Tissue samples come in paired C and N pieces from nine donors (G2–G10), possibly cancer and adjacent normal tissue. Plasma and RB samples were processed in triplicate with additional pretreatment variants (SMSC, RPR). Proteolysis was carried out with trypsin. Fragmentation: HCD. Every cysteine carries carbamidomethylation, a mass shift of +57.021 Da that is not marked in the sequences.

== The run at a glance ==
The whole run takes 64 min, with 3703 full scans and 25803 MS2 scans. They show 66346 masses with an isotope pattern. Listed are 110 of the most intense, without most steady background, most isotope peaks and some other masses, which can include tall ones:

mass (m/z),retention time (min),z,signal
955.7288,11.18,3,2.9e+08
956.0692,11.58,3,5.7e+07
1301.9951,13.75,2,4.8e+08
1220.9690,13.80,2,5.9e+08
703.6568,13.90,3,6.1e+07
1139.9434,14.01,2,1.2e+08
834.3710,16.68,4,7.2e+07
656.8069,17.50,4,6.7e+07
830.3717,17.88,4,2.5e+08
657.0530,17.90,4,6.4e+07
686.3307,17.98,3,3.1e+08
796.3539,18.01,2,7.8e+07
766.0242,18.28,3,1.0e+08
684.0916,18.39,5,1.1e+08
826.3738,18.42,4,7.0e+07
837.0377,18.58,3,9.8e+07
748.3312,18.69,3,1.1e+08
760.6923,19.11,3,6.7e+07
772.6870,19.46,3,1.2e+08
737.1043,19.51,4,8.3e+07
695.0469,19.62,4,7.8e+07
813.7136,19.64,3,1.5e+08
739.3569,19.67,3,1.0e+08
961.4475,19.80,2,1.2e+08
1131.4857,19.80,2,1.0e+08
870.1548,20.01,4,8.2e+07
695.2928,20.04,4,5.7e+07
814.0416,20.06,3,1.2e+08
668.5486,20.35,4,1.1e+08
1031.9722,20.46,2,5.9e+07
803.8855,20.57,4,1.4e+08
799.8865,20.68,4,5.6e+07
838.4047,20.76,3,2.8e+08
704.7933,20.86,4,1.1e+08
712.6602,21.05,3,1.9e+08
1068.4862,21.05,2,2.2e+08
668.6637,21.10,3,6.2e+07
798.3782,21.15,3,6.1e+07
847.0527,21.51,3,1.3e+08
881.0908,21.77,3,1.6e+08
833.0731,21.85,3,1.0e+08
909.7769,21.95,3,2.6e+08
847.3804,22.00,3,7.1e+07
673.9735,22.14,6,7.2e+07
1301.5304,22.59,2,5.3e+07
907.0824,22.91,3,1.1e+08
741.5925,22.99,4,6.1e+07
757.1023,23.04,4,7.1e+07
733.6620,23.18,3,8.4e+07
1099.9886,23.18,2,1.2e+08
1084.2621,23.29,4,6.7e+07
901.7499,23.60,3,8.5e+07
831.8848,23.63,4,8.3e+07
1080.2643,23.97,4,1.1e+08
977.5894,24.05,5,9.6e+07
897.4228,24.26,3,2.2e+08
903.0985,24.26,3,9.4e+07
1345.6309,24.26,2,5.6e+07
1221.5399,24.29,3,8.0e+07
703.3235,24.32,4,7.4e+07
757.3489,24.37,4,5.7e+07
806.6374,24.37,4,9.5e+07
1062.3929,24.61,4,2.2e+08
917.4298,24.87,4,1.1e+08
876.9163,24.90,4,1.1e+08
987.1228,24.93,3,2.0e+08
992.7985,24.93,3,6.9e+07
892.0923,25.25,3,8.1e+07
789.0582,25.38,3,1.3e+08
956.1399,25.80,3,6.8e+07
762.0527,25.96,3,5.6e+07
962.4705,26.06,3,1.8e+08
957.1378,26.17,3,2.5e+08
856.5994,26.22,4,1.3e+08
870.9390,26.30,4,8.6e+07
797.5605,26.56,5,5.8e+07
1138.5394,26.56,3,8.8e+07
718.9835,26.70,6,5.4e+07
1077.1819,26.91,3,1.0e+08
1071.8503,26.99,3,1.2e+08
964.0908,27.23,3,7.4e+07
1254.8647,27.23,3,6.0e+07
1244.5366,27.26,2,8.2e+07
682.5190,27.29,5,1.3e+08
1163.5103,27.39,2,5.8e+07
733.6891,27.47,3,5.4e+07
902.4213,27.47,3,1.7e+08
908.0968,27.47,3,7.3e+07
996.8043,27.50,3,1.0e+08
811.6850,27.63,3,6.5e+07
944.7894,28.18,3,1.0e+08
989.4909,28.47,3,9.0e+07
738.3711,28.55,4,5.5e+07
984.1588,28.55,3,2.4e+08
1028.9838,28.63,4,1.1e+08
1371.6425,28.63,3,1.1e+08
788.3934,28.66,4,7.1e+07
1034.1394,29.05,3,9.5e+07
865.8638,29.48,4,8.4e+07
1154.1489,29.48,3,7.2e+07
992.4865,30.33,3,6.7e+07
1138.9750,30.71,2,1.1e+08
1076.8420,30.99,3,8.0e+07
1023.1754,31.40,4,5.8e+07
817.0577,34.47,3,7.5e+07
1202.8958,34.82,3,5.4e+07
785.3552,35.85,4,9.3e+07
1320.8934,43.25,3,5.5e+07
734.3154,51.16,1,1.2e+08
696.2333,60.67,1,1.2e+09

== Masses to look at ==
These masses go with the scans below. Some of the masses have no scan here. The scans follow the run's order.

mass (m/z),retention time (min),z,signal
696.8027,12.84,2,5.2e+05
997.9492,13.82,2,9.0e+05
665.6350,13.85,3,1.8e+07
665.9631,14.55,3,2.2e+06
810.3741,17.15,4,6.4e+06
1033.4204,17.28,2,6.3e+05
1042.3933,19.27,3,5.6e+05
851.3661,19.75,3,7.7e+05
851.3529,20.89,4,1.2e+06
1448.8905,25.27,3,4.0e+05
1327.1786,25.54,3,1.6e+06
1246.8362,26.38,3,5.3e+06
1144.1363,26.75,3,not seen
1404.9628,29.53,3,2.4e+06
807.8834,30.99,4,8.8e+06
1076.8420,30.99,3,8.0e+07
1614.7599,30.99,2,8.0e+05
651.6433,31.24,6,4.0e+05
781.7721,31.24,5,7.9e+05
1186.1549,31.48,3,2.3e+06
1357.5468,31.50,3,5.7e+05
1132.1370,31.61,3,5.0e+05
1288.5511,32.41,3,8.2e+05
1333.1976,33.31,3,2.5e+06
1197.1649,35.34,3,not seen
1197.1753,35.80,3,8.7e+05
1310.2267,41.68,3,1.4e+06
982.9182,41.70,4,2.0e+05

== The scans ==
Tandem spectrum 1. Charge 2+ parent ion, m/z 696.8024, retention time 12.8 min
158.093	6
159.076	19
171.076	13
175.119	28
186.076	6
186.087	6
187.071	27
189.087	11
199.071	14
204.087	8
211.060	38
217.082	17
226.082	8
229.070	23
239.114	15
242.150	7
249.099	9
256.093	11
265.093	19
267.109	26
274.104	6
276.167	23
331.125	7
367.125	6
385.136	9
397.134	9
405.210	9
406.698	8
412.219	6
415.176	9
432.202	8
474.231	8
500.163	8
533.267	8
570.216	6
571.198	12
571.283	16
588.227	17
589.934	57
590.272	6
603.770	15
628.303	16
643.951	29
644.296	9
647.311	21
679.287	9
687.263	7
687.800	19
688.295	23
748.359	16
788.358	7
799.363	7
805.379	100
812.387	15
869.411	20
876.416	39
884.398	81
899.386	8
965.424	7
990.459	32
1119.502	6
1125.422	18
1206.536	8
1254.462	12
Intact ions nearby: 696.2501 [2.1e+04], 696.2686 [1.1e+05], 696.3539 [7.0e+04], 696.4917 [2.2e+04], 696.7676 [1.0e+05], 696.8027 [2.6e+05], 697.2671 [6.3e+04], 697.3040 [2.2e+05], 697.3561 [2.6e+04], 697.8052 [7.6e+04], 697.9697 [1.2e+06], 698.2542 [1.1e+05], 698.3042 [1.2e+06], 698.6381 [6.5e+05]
Peptide: GESENAGTNQETR 99%
Ions assigned: 158.093 [y1-NH3]; 159.076 [a2]; 175.119 [y1]; 186.087 [internal-NA]; 187.071 [b2]; 189.087 [internal-ES-CO]; 199.071 [internal-ES-H2O]; 217.082 [internal-ES]; 256.093 [b3-H2O]; 274.104 [b3]; 276.167 [y2]; 331.125 [internal-SEN]; 385.136 [b4-H2O]; 405.210 [y3]; 500.163 [b5-NH3]; 533.267 [y4]; 570.216 [b6-H2O]; 571.198 [b6-NH3]; 588.227 [b6]; 603.770 [y11++]; 647.311 [y5]; 687.800 [precursor-H2O++]; 688.295 [precursor-NH3++]; 748.359 [y6]; 788.358 [y7-NH3]; 805.379 [y7]; 876.416 [y8]; 990.459 [y9]; 1119.502 [y10]; 1206.536 [y11]

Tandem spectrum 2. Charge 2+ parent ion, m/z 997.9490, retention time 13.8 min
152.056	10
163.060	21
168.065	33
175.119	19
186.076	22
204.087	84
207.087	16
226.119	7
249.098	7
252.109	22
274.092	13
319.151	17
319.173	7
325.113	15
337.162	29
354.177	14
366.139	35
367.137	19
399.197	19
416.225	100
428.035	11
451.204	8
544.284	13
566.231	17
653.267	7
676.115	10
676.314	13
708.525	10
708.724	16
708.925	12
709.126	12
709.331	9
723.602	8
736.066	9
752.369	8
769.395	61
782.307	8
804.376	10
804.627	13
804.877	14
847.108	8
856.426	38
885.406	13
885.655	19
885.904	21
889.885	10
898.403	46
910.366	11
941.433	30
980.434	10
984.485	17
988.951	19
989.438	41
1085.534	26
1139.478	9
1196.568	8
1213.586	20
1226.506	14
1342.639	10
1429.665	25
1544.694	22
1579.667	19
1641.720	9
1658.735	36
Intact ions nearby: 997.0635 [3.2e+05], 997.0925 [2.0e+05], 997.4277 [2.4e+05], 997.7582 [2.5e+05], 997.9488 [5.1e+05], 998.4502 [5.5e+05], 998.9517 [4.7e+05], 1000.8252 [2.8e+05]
Peptide: AQHNDSEQTQSPQQPGSR 99%
Ions assigned: 175.119 [y1]; 226.119 [internal-PQ]; 252.109 [internal-HN]; 319.151 [b3-H2O]; 319.173 [y3]; 337.162 [b3]; 354.177 [internal-PQQ]; 367.137 [internal-HND]; 399.197 [y4-NH3]; 416.225 [y4]; 451.204 [b4]; 544.284 [y5]; 566.231 [b5]; 653.267 [b6]; 752.369 [y7-NH3]; 769.395 [y7]; 782.307 [b7]; 856.426 [y8]; 889.885 [y16-NH3++]; 898.403 [y16++]; 910.366 [b8]; 984.485 [y9]; 988.951 [precursor-H2O++]; 989.438 [precursor-NH3++]; 1085.534 [y10]; 1139.478 [b10]; 1196.568 [y11-NH3]; 1213.586 [y11]; 1226.506 [b11]; 1342.639 [y12]; 1429.665 [y13]; 1544.694 [y14]; 1579.667 [b14]; 1641.720 [y15-NH3]; 1658.735 [y15]

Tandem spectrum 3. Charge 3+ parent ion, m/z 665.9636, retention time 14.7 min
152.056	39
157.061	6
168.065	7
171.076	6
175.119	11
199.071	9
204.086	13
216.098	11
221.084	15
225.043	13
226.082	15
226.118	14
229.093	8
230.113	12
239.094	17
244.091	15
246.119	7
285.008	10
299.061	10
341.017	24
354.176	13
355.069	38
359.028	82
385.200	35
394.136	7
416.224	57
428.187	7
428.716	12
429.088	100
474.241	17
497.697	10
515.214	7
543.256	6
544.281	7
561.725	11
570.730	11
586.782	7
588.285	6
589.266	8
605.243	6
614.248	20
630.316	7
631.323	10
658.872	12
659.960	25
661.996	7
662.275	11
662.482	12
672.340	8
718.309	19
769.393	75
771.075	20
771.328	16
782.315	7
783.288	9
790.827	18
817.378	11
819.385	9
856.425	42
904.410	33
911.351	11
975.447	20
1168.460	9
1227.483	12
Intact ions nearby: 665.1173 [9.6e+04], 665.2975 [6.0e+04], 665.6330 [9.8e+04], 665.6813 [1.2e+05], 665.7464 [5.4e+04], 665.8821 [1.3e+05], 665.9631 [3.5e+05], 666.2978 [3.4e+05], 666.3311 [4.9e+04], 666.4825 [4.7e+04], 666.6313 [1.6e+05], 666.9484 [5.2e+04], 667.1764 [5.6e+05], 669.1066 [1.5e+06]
Relative to scan 2, this peptide measures about 0.99 Da heavier. Shared peaks include scan 2's y1, y4, y5, y7 and y8. Moved by the same mass: scan 2's b7 to 783.288, b8 to 911.351, b11 to 1227.483.
Peptide: AQHN[Deamidated]DSEQTQSPQQPGSR 75% / AQ[Deamidated]HNDSEQTQSPQQPGSR 10%
Ions assigned (top candidate): 175.119 [y1]; 354.176 [internal-PQQ]; 385.200 [y7++]; 416.224 [y4]; 428.716 [y8++]; 497.697 [b9-H2O++]; 544.281 [y5]; 561.725 [b10-H2O++]; 570.730 [b10++]; 605.243 [b11-H2O++]; 614.248 [b11++]; 659.960 [precursor-H2O+++]; 672.340 [y6]; 769.393 [y7]; 782.315 [b14-NH3++]; 783.288 [b7]; 790.827 [b14++]; 856.425 [y8]; 911.351 [b8]; 1227.483 [b11]

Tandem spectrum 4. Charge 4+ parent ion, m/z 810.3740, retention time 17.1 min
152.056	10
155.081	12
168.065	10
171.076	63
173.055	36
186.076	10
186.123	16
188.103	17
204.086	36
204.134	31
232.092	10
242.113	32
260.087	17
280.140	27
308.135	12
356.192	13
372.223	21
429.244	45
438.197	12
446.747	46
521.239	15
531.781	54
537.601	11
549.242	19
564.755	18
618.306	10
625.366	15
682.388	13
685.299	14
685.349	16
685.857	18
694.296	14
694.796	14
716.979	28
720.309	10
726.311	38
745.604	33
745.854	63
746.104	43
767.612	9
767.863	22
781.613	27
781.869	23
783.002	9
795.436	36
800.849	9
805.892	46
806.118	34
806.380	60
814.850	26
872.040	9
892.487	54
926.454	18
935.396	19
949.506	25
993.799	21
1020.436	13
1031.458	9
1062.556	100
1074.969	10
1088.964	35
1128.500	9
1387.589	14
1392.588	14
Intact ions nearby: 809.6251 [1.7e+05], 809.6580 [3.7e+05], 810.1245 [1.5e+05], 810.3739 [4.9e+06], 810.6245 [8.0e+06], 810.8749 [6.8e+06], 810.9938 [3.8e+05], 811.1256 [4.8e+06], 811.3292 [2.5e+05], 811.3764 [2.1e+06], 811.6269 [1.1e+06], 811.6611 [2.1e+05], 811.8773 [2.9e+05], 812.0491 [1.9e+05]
Peptide: DGSP[Oxidation]GGKGDRGENGSP[Oxidation]GAP[Oxidation]GAP[Oxidation]GHP[Oxidation]GPP[Oxidation]GPVGPAGK 35%
Ions assigned: 155.081 [internal-GP]; 171.076 [internal-P[Oxidation]G]; 173.055 [b2]; 186.123 [y2-H2O]; 204.134 [y2]; 232.092 [a3]; 242.113 [internal-P[Oxidation]GA]; 260.087 [b3]; 308.135 [internal-P[Oxidation]GH]; 356.192 [internal-P[Oxidation]GGK]; 372.223 [y4]; 429.244 [y5]; 438.197 [internal-P[Oxidation]GPP[Oxidation]G]; 446.747 [y10++]; 531.781 [y12++]; 537.601 [y18+++]; 549.242 [internal-P[Oxidation]GAP[Oxidation]GH]; 625.366 [y7]; 682.388 [y8]; 685.349 [y15++]; 694.296 [b15++]; 694.796 [b15++ M+1]; 726.311 [b24+++]; 745.604 [y33++++]; 745.854 [y33++++ M+1]; 746.104 [y33++++ M+2]; 781.613 [y35++++]; 781.869 [y35++++ M+1]; 783.002 [b26+++]; 795.436 [y9]; 805.892 [y18++]; 806.118 [precursor-NH3++++]; 814.850 [b18++]; 872.040 [b29+++]; 892.487 [y10]; 926.454 [y21++]; 935.396 [b21++]; 949.506 [y11]; 993.799 [y33+++]; 1020.436 [b23++]; 1031.458 [b35+++]; 1062.556 [y12]; 1088.964 [b24++]; 1387.589 [b15]

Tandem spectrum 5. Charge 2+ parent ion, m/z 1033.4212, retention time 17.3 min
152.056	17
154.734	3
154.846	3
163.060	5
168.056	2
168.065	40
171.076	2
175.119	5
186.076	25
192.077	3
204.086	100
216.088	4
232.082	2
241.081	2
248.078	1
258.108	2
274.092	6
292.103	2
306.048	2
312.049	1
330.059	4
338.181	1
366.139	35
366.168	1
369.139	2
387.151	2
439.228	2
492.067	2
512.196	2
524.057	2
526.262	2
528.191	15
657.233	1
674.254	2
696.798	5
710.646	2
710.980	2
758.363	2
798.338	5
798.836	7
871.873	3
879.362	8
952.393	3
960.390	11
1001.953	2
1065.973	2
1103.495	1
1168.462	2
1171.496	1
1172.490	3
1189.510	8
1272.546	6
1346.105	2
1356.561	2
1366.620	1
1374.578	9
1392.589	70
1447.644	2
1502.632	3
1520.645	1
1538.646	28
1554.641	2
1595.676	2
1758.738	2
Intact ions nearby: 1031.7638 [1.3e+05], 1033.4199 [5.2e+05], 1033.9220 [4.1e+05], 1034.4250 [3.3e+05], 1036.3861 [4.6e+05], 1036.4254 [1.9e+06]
Peptide: EEQYNSTYR with an N-glycan of about 876 Da, composition not settled 90%
Ions assigned: 168.065 [HexNAc-2H2O oxonium]; 175.119 [y1]; 186.076 [HexNAc-H2O oxonium]; 204.086 [HexNAc oxonium]; 241.081 [b2-H2O]; 258.108 [internal-EQ]; 338.181 [y2]; 366.139 [HexHexNAc oxonium]; 369.139 [b3-H2O]; 387.151 [b3]; 439.228 [y3]; 512.196 [HexHexNAcFuc oxonium]; 526.262 [y4]; 528.191 [Hex2HexNAc oxonium]; 696.798 [Y1++]; 798.338 [Y2++]; 798.836 [Y2++ M+1]; 879.362 [Y3++]; 960.390 [Y4++]; 1189.510 [Y0]; 1392.589 [Y1]; 1538.646 [Y1+Fuc]; 1595.676 [Y2]

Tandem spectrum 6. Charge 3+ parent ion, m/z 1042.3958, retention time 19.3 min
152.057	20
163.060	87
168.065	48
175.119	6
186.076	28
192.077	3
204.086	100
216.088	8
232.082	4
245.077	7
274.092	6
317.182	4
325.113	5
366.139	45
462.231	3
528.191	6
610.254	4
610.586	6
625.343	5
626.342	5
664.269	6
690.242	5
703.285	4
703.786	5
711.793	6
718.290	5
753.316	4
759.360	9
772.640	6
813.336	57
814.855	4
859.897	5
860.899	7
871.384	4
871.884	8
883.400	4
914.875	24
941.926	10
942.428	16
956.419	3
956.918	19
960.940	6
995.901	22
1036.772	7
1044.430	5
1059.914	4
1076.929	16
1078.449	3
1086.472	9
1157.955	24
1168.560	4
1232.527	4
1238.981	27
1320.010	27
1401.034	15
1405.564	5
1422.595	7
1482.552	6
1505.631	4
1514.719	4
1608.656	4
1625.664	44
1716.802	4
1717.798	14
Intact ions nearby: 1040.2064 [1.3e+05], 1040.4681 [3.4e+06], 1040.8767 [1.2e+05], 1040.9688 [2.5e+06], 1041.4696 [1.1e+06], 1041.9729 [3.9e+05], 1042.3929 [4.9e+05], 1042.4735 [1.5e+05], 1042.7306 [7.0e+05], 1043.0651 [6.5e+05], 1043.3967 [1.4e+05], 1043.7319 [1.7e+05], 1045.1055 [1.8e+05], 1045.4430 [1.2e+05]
Peptide: CECHFLNGTER with an N-glycan of about 1703 Da, composition not settled 90%
Ions assigned: 168.065 [HexNAc-2H2O oxonium]; 175.119 [y1]; 186.076 [HexNAc-H2O oxonium]; 204.086 [HexNAc oxonium]; 366.139 [HexHexNAc oxonium]; 462.231 [y4]; 528.191 [Hex2HexNAc oxonium]; 610.254 [Y2+++]; 610.586 [Y2+++ M+1]; 664.269 [Y3+++]; 711.793 [Y0++]; 718.290 [Y4+++]; 813.336 [Y1++]; 914.875 [Y2++]; 995.901 [Y3++]; 1076.929 [Y4++]; 1157.955 [Y5++]; 1422.595 [Y0]; 1625.664 [Y1]

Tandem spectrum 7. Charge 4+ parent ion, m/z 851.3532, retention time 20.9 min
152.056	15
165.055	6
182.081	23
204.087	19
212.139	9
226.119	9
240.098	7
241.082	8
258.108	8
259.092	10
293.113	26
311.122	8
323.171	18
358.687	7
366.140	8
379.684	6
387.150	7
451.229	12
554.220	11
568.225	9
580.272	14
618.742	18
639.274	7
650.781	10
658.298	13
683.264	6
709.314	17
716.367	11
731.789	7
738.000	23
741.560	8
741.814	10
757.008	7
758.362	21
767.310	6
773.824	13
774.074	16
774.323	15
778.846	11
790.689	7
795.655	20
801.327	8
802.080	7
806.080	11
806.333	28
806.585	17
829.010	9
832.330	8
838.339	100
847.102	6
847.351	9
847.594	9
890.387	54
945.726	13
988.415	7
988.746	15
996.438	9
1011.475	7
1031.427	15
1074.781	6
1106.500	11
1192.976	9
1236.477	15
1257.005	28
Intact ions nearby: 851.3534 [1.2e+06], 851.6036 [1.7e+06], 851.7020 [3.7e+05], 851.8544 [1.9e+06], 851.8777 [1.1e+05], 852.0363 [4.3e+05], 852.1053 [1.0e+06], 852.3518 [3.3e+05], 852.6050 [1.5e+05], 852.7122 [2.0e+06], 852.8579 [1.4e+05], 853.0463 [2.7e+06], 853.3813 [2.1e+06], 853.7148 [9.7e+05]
Peptide: ASEEHEGHTEEPEAEEQAHEQQPPQQEEY 90%
Ions assigned: 182.081 [y1]; 226.119 [internal-QP]; 240.098 [internal-EQ-H2O]; 241.082 [internal-EE-H2O]; 258.108 [internal-EQ]; 259.092 [internal-EE]; 293.113 [y2-H2O]; 311.122 [y2]; 323.171 [internal-QPP]; 387.150 [internal-EEQ]; 451.229 [internal-QQPP]; 554.220 [b5]; 568.225 [y4]; 580.272 [internal-PPQQE]; 618.742 [b11++]; 683.264 [b6]; 709.314 [internal-PPQQEE]; 731.789 [b13++]; 767.310 [b14++]; 795.655 [b21+++]; 838.339 [b22+++]; 847.102 [precursor-NH3++++]; 847.351 [precursor-NH3++++ M+1]; 890.387 [y7]; 945.726 [b25+++]; 988.415 [b26+++]; 988.746 [b26+++ M+1]; 1031.427 [b27+++]; 1192.976 [b21++]; 1236.477 [b11]; 1257.005 [b22++]

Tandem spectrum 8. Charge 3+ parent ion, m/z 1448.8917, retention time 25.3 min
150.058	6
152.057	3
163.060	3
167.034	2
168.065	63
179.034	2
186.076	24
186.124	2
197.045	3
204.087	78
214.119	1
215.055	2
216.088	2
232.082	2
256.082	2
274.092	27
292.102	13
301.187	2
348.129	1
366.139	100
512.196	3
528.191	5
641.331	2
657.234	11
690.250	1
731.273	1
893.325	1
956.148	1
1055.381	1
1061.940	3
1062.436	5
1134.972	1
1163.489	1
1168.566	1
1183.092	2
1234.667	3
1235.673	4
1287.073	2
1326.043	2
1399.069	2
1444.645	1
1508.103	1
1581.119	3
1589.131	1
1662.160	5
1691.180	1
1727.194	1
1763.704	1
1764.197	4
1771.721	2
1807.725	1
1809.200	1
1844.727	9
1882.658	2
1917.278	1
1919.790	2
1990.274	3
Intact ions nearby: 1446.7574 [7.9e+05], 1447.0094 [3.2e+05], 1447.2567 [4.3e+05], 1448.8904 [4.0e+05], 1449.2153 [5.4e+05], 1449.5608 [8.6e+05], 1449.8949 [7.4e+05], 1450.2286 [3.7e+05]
Peptide: no peptide assigned

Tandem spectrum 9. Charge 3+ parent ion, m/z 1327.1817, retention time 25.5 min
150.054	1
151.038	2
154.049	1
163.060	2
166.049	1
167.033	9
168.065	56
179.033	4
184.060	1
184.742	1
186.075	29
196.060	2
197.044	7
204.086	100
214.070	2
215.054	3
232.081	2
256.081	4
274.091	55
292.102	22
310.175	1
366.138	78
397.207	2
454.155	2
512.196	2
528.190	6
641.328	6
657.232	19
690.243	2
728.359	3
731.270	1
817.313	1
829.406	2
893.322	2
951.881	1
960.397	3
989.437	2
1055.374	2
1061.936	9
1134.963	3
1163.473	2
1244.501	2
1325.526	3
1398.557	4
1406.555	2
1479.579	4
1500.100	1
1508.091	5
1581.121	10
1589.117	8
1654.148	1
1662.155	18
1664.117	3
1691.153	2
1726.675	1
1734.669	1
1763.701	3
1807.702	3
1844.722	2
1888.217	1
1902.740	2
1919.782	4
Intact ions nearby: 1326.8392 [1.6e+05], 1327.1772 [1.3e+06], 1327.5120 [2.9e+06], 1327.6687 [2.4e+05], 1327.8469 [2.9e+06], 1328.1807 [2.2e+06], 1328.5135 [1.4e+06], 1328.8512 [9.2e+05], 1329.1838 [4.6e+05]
Peptide: NPCTSEQN[Glycan:HexNAc4Hex5Fuc1NeuAc1]CTSPFSYK 90%
Ions assigned: 168.065 [HexNAc-2H2O oxonium]; 186.075 [HexNAc-H2O oxonium]; 204.086 [HexNAc oxonium]; 274.091 [NeuAc-H2O oxonium]; 292.102 [NeuAc oxonium]; 310.175 [y2]; 366.138 [HexHexNAc oxonium]; 397.207 [y3]; 512.196 [HexHexNAcFuc oxonium]; 528.190 [Hex2HexNAc oxonium]; 641.328 [y5]; 657.232 [HexHexNAcNeuAc oxonium]; 728.359 [y6]; 817.313 [b7]; 829.406 [y7]; 960.397 [Y0++]; 989.437 [y8]; 1061.936 [Y1++]; 1134.963 [Y1+Fuc++]; 1163.473 [Y2++]; 1244.501 [Y3++]; 1325.526 [Y4++]; 1406.555 [Y5++]; 1919.782 [Y0]

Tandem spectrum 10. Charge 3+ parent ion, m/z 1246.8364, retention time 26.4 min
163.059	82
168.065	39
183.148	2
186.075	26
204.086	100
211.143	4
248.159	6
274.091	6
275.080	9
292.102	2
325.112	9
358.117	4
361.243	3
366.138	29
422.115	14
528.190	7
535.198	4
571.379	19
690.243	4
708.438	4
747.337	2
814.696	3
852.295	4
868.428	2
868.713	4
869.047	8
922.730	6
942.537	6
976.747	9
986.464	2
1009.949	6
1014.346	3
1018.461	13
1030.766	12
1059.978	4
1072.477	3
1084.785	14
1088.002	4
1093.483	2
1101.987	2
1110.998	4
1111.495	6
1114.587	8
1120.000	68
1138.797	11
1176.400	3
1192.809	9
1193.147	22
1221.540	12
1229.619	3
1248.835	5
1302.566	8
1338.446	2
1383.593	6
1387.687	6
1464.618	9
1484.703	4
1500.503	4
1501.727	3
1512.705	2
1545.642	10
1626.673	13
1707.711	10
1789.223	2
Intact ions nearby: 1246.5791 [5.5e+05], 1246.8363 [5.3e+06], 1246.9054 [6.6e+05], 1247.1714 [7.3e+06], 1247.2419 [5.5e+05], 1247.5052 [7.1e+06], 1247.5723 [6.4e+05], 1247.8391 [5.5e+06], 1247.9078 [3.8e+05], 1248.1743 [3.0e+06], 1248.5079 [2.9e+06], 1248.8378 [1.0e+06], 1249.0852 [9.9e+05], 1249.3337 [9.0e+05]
Peptide: CNM[Oxidation]INGTDGDSFHPLITK, glycosylated (about 1703 Da of glycan, composition uncertain) 90%
Ions assigned: 168.065 [HexNAc-2H2O oxonium]; 183.148 [internal-PL-CO]; 186.075 [HexNAc-H2O oxonium]; 204.086 [HexNAc oxonium]; 211.143 [internal-PL]; 248.159 [y2]; 275.080 [b2]; 358.117 [b3-CH4SO]; 361.243 [y3]; 366.138 [HexHexNAc oxonium]; 422.115 [b3]; 528.190 [Hex2HexNAc oxonium]; 535.198 [b4]; 571.379 [y5]; 708.438 [y6]; 814.696 [Y2+++]; 868.713 [Y3+++]; 869.047 [Y3+++ M+1]; 922.730 [Y4+++]; 942.537 [y8]; 976.747 [Y5+++]; 1018.461 [Y0++]; 1114.587 [y10]; 1120.000 [Y1++]; 1221.540 [Y2++]; 1229.619 [y11]; 1302.566 [Y3++]; 1383.593 [Y4++]; 1387.687 [y13]; 1464.618 [Y5++]; 1484.703 [y14-NH3]; 1501.727 [y14]

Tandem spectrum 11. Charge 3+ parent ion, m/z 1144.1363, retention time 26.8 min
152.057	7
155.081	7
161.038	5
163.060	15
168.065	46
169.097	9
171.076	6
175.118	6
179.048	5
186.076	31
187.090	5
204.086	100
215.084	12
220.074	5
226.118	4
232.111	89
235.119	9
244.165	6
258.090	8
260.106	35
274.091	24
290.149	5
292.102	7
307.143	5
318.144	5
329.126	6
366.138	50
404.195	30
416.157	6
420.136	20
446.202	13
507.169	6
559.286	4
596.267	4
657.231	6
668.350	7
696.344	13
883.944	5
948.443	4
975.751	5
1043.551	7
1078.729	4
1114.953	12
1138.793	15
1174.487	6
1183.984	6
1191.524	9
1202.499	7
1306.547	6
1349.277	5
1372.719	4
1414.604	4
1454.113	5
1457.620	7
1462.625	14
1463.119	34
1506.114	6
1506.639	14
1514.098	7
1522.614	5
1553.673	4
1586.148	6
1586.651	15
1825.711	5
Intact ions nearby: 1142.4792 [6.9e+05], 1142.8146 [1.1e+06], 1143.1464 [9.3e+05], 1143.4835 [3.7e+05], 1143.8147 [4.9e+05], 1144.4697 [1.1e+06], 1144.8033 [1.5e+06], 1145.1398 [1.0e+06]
Peptide: CVCSPGYQLHPSQAYCTDDNECLRDPCK 90%
Ions assigned: 232.111 [a2]; 260.106 [b2]; 307.143 [y2]; 318.144 [internal-PGY]; 404.195 [y3]; 420.136 [b3]; 446.202 [internal-PGYQ]; 507.169 [b4]; 559.286 [internal-PGYQL]; 596.267 [y9++]; 696.344 [internal-PGYQLH]; 948.443 [y7]; 1114.953 [y18++]; 1174.487 [y9-NH3]; 1191.524 [y9]; 1202.499 [b10]; 1306.547 [y10]; 1454.113 [y24-NH3++]; 1462.625 [y24++]; 1463.119 [y24++ M+1]; 1506.114 [y25++]; 1514.098 [b25++]; 1522.614 [y12]; 1586.148 [y26++]; 1586.651 [y26++ M+1]

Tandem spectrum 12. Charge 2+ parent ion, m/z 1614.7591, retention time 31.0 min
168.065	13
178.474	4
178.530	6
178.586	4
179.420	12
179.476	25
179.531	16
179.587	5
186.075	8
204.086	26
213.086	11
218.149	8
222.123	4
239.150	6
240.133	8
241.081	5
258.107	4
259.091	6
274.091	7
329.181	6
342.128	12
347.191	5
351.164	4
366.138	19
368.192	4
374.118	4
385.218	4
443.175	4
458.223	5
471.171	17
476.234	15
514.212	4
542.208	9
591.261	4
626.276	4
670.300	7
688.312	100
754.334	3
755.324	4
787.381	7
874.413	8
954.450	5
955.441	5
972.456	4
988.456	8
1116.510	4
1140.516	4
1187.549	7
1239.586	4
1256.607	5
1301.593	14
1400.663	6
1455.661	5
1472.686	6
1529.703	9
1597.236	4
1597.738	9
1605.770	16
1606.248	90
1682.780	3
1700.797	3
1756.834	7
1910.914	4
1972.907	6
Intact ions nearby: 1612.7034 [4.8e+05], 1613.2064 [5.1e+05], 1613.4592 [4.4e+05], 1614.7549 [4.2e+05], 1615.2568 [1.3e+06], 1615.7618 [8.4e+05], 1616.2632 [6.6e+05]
Peptide: QKQEEESLGQVTDQVEVNAQNSVPDEEAK 99%
Ions assigned: 213.086 [internal-PD]; 218.149 [y2]; 239.150 [b2-H2O]; 240.133 [b2-NH3]; 241.081 [internal-EE-H2O]; 258.107 [internal-QE]; 259.091 [internal-EE]; 329.181 [y3-H2O]; 342.128 [internal-PDE]; 347.191 [y3]; 368.192 [b3-NH3]; 374.118 [internal-DEE]; 385.218 [b3]; 458.223 [y4-H2O]; 471.171 [internal-PDEE]; 476.234 [y4]; 542.208 [internal-PDEEA]; 591.261 [y5]; 626.276 [b5-NH3]; 670.300 [y6-H2O]; 688.312 [y6]; 754.334 [b6-H2O]; 755.324 [b6-NH3]; 787.381 [y7]; 874.413 [y8]; 954.450 [b8-H2O]; 955.441 [b8-NH3]; 972.456 [b8]; 988.456 [y9]; 1116.510 [y10]; 1140.516 [b10-NH3]; 1187.549 [y11]; 1239.586 [b11-NH3]; 1256.607 [b11]; 1301.593 [y12]; 1400.663 [y13]; 1455.661 [b13-NH3]; 1472.686 [b13]; 1529.703 [y14]; 1606.248 [precursor-NH3++]; 1682.780 [b15-NH3]; 1756.834 [y16]; 1972.907 [y18]

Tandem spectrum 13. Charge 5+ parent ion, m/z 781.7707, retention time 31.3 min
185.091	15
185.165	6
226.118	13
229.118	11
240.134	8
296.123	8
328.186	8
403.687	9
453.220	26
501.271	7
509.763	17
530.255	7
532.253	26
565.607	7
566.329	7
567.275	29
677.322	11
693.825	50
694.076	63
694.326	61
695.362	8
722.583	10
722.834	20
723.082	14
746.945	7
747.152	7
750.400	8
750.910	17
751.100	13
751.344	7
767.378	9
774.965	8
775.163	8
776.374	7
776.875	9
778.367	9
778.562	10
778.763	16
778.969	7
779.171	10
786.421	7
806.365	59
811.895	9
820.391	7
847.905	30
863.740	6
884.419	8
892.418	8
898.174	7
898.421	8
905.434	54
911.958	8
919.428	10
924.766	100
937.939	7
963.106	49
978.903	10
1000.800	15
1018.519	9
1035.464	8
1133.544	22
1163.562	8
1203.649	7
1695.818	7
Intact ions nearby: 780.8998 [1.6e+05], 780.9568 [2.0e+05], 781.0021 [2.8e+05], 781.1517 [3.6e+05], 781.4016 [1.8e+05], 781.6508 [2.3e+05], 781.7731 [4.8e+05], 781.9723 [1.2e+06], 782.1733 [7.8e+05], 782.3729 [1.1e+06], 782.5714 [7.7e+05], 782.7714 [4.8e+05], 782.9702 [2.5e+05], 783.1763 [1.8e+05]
Peptide: KNADTFEVLDPSECSFLEKPPSQQSCHLKPCGAK 90%
Ions assigned: 185.091 [internal-PS]; 226.118 [b2-NH3]; 229.118 [internal-EV]; 328.186 [internal-VLD]; 403.687 [b7++]; 453.220 [b8++]; 509.763 [b9++]; 530.255 [b5]; 532.253 [y5]; 565.607 [y15+++]; 567.275 [b10++]; 677.322 [b6]; 778.367 [precursor-NH3^5]; 778.562 [precursor-NH3^5 M+1]; 778.763 [precursor-NH3^5 M+2]; 778.969 [precursor-NH3^5 M+3]; 806.365 [b7]; 820.391 [y21+++]; 847.905 [y15++]; 892.418 [y23+++]; 905.434 [b8]; 911.958 [y16++]; 924.766 [y24+++]; 963.106 [y25+++]; 1000.800 [y26+++]; 1018.519 [b9]; 1133.544 [b10]

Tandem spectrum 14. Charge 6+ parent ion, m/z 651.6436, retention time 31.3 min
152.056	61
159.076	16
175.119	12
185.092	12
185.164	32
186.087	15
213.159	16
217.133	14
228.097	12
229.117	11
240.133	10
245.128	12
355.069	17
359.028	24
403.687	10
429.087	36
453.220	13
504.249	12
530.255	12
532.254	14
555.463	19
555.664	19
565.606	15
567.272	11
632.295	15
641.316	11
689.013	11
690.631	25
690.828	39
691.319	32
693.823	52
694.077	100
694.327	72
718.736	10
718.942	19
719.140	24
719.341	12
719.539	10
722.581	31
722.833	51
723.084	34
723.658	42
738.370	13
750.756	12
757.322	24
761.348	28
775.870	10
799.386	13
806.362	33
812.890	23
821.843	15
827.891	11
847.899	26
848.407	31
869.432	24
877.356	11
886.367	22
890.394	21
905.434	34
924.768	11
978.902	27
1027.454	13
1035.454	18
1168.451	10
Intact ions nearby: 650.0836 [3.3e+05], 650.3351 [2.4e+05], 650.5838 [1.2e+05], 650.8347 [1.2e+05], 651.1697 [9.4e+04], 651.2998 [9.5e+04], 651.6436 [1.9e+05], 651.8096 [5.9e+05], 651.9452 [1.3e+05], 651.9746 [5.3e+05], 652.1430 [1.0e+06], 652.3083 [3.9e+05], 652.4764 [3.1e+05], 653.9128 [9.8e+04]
The same neutral mass as scan 13, in a different charge state and at about the same time. Recurring here: that scan's b7++, b8, b8++, b10++, y5, y15++, y15+++ and y24+++.
Peptide: KNADTFEVLDPSECSFLEKPPSQQSCHLKPCGAK 60%
Ions assigned: 403.687 [b7++]; 453.220 [b8++]; 530.255 [b5]; 532.254 [y5]; 565.606 [y15+++]; 567.272 [b10++]; 689.013 [y18+++]; 799.386 [y14++]; 806.362 [b7]; 847.899 [y15++]; 848.407 [y15++ M+1]; 905.434 [b8]; 924.768 [y24+++]

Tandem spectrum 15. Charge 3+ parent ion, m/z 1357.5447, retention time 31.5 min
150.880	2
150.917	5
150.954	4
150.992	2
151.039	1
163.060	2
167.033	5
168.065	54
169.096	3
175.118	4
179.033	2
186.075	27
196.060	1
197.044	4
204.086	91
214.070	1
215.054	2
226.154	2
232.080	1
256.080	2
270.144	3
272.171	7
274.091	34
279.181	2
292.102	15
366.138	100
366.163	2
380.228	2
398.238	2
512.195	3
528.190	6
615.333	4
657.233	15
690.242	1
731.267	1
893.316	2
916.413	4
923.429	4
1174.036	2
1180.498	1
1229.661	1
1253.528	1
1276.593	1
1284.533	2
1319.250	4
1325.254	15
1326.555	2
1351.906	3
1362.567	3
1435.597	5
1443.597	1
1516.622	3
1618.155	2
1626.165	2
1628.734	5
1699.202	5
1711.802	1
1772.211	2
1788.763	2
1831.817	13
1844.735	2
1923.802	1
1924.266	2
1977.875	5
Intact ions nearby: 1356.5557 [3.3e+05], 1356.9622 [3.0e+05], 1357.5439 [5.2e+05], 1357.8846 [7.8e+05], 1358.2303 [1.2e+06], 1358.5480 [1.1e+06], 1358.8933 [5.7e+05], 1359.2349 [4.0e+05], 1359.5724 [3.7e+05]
Peptide: unidentified

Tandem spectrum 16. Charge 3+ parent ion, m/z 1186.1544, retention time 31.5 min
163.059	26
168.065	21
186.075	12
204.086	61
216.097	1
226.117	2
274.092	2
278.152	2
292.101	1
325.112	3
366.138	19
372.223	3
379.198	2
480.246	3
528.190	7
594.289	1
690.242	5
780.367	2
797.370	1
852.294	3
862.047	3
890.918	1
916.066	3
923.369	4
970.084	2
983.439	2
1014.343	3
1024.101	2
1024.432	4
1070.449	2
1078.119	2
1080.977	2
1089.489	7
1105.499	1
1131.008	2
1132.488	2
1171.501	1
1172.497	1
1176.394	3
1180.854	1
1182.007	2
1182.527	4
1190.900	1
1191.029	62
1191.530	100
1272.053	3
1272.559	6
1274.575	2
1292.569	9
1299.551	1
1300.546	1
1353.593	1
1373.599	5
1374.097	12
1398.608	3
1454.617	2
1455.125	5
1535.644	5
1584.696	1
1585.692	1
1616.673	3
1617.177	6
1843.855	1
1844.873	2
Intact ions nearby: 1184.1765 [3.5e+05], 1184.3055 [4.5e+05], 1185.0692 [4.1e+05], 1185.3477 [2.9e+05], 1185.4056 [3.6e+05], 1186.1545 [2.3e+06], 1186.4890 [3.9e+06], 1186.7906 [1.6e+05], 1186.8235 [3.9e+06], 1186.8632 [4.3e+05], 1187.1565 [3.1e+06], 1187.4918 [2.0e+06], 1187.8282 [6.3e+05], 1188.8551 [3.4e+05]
Peptide: KDYGSQEDFTQVWNTTMK plus an N-glycan near 1378 Da; its composition is open 90%
Ions assigned: 168.065 [HexNAc-2H2O oxonium]; 186.075 [HexNAc-H2O oxonium]; 204.086 [HexNAc oxonium]; 216.097 [internal-SQ]; 226.117 [b2-H2O]; 278.152 [y2]; 366.138 [HexHexNAc oxonium]; 379.198 [y3]; 480.246 [y4]; 528.190 [Hex2HexNAc oxonium]; 594.289 [y5]; 780.367 [y6]; 862.047 [Y2+++]; 916.066 [Y3+++]; 923.369 [b8]; 970.084 [Y4+++]; 1024.101 [Y5+++]; 1024.432 [Y5+++ M+1]; 1070.449 [b9]; 1089.489 [Y0++]; 1191.029 [Y1++]; 1191.530 [Y1++ M+1]; 1292.569 [Y2++]; 1299.551 [b11]; 1300.546 [b11 M+1]; 1353.593 [y11-NH3]; 1373.599 [Y3++]; 1374.097 [Y3++ M+1]; 1398.608 [b12]; 1454.617 [Y4++]; 1455.125 [Y4++ M+1]; 1535.644 [Y5++]; 1584.696 [b13]; 1585.692 [b13 M+1]

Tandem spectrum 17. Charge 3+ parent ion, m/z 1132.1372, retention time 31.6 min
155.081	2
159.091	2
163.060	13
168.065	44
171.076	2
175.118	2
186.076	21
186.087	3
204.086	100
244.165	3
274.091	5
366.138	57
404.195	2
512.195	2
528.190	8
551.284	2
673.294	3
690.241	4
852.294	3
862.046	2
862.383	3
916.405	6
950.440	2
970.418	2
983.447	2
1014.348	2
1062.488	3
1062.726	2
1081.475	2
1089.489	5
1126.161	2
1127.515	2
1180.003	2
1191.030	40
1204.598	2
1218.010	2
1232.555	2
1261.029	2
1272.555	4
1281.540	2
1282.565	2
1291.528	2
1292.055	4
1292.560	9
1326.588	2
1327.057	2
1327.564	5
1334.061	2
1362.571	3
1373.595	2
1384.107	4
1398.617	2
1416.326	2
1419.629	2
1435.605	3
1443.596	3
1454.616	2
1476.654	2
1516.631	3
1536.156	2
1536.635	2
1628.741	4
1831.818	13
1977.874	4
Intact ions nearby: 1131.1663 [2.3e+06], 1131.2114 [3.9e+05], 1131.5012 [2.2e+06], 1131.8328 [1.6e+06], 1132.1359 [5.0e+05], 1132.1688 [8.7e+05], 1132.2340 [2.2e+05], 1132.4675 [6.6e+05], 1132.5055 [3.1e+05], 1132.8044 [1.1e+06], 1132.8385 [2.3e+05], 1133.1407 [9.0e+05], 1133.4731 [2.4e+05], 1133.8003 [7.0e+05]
Peptide: no reliable match

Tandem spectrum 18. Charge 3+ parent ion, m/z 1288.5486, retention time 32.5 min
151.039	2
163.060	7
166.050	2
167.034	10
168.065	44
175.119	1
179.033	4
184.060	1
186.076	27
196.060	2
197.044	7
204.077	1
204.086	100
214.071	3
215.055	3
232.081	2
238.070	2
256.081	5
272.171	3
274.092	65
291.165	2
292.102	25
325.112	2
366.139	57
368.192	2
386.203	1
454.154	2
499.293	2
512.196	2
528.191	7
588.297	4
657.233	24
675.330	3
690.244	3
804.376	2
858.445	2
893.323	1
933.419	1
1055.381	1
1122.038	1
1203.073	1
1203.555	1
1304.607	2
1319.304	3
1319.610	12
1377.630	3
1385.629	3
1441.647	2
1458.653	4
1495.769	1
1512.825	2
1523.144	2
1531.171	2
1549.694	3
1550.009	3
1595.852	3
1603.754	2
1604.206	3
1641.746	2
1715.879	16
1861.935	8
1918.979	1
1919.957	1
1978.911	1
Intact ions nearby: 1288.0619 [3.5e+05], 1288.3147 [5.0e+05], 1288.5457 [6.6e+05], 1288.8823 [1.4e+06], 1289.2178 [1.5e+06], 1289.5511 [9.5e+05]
Peptide: ITDIEN[Glycan:HexNAc4Hex5Fuc1NeuAc2]GSLANIPR 90%
Ions assigned: 168.065 [HexNAc-2H2O oxonium]; 175.119 [y1]; 186.076 [HexNAc-H2O oxonium]; 204.086 [HexNAc oxonium]; 272.171 [y2]; 274.092 [NeuAc-H2O oxonium]; 292.102 [NeuAc oxonium]; 366.139 [HexHexNAc oxonium]; 386.203 [internal-SLAN]; 499.293 [y4]; 512.196 [HexHexNAcFuc oxonium]; 528.191 [Hex2HexNAc oxonium]; 657.233 [HexHexNAcNeuAc oxonium]; 858.445 [Y1++]; 1122.038 [Y4++]; 1203.073 [Y5++]; 1512.825 [Y0]; 1715.879 [Y1]; 1861.935 [Y1+Fuc]; 1918.979 [Y2]

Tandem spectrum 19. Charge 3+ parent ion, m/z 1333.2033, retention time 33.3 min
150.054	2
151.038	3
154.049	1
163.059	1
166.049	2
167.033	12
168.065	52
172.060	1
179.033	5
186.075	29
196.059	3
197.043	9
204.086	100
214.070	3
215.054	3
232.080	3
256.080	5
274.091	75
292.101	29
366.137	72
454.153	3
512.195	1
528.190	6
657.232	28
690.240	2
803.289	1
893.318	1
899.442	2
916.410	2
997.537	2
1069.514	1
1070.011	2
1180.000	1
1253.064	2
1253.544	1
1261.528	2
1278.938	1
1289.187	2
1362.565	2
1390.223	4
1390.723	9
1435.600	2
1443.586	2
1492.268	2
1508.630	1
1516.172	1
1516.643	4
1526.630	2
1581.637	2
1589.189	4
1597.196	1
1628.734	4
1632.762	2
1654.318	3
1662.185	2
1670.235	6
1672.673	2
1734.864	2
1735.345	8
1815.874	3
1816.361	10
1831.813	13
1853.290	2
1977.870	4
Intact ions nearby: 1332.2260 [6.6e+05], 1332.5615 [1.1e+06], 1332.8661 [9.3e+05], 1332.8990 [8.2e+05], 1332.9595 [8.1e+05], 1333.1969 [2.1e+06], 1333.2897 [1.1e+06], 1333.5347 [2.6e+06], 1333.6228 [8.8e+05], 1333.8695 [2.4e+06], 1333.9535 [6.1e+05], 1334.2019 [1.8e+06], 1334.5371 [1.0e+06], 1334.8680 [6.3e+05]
Peptide: no peptide assigned

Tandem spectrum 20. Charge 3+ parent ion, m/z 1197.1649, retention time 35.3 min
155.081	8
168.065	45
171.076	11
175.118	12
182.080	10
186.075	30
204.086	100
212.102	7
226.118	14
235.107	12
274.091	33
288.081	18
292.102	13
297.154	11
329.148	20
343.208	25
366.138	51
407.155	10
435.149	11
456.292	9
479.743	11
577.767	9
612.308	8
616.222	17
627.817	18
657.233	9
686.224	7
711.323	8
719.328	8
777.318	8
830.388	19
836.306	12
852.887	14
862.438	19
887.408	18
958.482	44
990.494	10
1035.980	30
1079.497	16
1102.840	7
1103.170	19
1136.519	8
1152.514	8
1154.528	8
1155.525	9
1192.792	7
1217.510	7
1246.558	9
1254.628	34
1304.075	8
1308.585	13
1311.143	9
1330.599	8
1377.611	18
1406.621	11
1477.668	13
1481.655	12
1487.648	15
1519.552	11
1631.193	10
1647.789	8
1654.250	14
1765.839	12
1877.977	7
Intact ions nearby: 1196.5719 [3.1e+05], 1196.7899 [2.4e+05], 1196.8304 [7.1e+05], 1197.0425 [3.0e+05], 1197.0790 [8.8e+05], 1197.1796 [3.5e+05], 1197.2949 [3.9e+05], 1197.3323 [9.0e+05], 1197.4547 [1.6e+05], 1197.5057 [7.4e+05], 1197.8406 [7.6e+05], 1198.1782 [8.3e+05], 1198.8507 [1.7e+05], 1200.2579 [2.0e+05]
Peptide: GPQGHQGPAGPPGPPGPPGPPGVS[Phospho]GGGYDFGYDGDFY 45% / GPQGHQGPAGPPGPPGPPGPPGVSGGGY[Phospho]DFGYDGDFY 40%
Ions assigned (top candidate): 155.081 [b2]; 182.080 [y1]; 329.148 [y2]; 616.222 [y5]; 830.388 [b9]; 836.306 [y7]; 887.408 [b10]; 1079.497 [b24++]; 1136.519 [b26++]; 1246.558 [b28++]; 1304.075 [b29++]; 1377.611 [b30++]; 1487.648 [b32++]; 1631.193 [b35++]

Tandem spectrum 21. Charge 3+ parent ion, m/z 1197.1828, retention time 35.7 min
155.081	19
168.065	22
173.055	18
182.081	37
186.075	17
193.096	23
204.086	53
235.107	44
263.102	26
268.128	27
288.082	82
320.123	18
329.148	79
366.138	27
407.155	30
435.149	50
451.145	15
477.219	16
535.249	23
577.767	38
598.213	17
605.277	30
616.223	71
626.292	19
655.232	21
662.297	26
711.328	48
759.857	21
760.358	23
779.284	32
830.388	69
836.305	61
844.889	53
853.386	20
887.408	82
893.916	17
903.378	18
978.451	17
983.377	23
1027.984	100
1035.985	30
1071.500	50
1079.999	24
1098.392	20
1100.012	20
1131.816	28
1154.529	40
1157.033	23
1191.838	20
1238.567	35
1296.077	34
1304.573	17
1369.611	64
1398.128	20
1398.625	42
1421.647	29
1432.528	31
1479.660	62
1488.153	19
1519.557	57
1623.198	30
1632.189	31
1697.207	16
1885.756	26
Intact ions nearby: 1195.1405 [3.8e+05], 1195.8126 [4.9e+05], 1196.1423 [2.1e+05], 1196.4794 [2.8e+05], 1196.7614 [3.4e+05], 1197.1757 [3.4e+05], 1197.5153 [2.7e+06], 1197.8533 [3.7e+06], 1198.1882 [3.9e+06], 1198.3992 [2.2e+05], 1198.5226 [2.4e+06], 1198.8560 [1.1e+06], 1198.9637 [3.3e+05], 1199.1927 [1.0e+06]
Peptide: GPQGHQGPAGPPGPPGPPGPPGVS[Phospho]GGGYDFGYDGDFY 85% / GPQGHQGPAGPPGPPGPPGPPGVSGGGY[Phospho]DFGYDGDFY 5%
Ions assigned (top candidate): 155.081 [b2]; 182.081 [y1]; 288.082 [internal-DGD]; 320.123 [internal-DFG]; 329.148 [y2]; 435.149 [internal-DGDF]; 451.145 [internal-YDGD]; 477.219 [b5]; 598.213 [y5-H2O]; 605.277 [b6]; 616.223 [y5]; 662.297 [b7]; 779.284 [y6]; 830.388 [b9]; 836.305 [y7]; 887.408 [b10]; 983.377 [y8]; 1098.392 [y9]; 1432.528 [y13]

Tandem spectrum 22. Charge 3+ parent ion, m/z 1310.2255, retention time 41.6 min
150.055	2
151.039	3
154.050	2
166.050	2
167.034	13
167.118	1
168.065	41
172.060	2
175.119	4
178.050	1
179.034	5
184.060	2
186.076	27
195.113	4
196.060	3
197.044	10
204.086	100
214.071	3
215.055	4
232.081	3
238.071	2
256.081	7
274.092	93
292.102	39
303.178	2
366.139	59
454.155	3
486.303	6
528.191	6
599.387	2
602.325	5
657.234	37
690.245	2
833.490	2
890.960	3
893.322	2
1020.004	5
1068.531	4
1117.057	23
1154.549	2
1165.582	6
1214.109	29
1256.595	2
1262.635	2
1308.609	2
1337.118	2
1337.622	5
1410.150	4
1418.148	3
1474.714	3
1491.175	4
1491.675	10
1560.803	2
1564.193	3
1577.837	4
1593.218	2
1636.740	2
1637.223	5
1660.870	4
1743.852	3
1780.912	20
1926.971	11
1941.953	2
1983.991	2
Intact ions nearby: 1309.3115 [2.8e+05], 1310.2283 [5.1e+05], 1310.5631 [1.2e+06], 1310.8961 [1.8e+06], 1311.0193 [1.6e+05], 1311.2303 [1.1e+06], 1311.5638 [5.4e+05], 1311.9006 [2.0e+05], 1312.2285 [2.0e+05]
Peptide: MIEN[Glycan:HexNAc4Hex5Fuc1NeuAc2]GSLSFLPTLR 90%
Ions assigned: 168.065 [HexNAc-2H2O oxonium]; 175.119 [y1]; 186.076 [HexNAc-H2O oxonium]; 204.086 [HexNAc oxonium]; 274.092 [NeuAc-H2O oxonium]; 292.102 [NeuAc oxonium]; 366.139 [HexHexNAc oxonium]; 486.303 [y4]; 528.191 [Hex2HexNAc oxonium]; 599.387 [y5]; 657.234 [HexHexNAcNeuAc oxonium]; 833.490 [y7]; 890.960 [Y1++]; 1154.549 [Y4++]; 1577.837 [Y0]; 1780.912 [Y1]; 1926.971 [Y1+Fuc]; 1983.991 [Y2]

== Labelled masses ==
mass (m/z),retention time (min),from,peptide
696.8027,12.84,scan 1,GESENAGTNQETR
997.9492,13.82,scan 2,AQHNDSEQTQSPQQPGSR
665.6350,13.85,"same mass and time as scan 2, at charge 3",AQHNDSEQTQSPQQPGSR
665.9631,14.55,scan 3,AQHN[Deamidated]DSEQTQSPQQPGSR (uncertain)
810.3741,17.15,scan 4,DGSP[Oxidation]GGKGDRGENGSP[Oxidation]GAP[Oxidation]GAP[Oxidation]GHP[Oxidation]GPP[Oxidation]GPVGPAGK (only a guess)
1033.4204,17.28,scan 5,"EEQYNSTYR, glycosylated (about 876 Da of glycan, composition uncertain)"
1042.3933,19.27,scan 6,CECHFLNGTER carrying about 1703 Da of N-glycan of unsettled composition
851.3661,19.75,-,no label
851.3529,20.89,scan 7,ASEEHEGHTEEPEAEEQAHEQQPPQQEEY
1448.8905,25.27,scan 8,no label
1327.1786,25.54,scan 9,NPCTSEQN[Glycan:HexNAc4Hex5Fuc1NeuAc1]CTSPFSYK
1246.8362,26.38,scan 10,CNM[Oxidation]INGTDGDSFHPLITK carrying about 1703 Da of N-glycan of unsettled composition
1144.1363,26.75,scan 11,CVCSPGYQLHPSQAYCTDDNECLRDPCK
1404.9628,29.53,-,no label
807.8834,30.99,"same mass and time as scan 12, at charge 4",QKQEEESLGQVTDQVEVNAQNSVPDEEAK
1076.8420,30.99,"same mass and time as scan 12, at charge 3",QKQEEESLGQVTDQVEVNAQNSVPDEEAK
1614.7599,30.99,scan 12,QKQEEESLGQVTDQVEVNAQNSVPDEEAK
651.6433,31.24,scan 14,KNADTFEVLDPSECSFLEKPPSQQSCHLKPCGAK (uncertain)
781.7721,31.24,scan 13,KNADTFEVLDPSECSFLEKPPSQQSCHLKPCGAK
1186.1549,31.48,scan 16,"KDYGSQEDFTQVWNTTMK with an N-glycan of about 1378 Da, composition not settled"
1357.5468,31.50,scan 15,no label
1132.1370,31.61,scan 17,no label
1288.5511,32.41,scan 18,ITDIEN[Glycan:HexNAc4Hex5Fuc1NeuAc2]GSLANIPR
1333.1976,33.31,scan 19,no label
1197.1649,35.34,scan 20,GPQGHQGPAGPPGPPGPPGPPGVS[Phospho]GGGYDFGYDGDFY (site uncertain)
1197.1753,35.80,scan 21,GPQGHQGPAGPPGPPGPPGPPGVS[Phospho]GGGYDFGYDGDFY (site uncertain)
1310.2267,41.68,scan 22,MIEN[Glycan:HexNAc4Hex5Fuc1NeuAc2]GSLSFLPTLR
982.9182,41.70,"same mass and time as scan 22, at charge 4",MIEN[Glycan:HexNAc4Hex5Fuc1NeuAc2]GSLSFLPTLR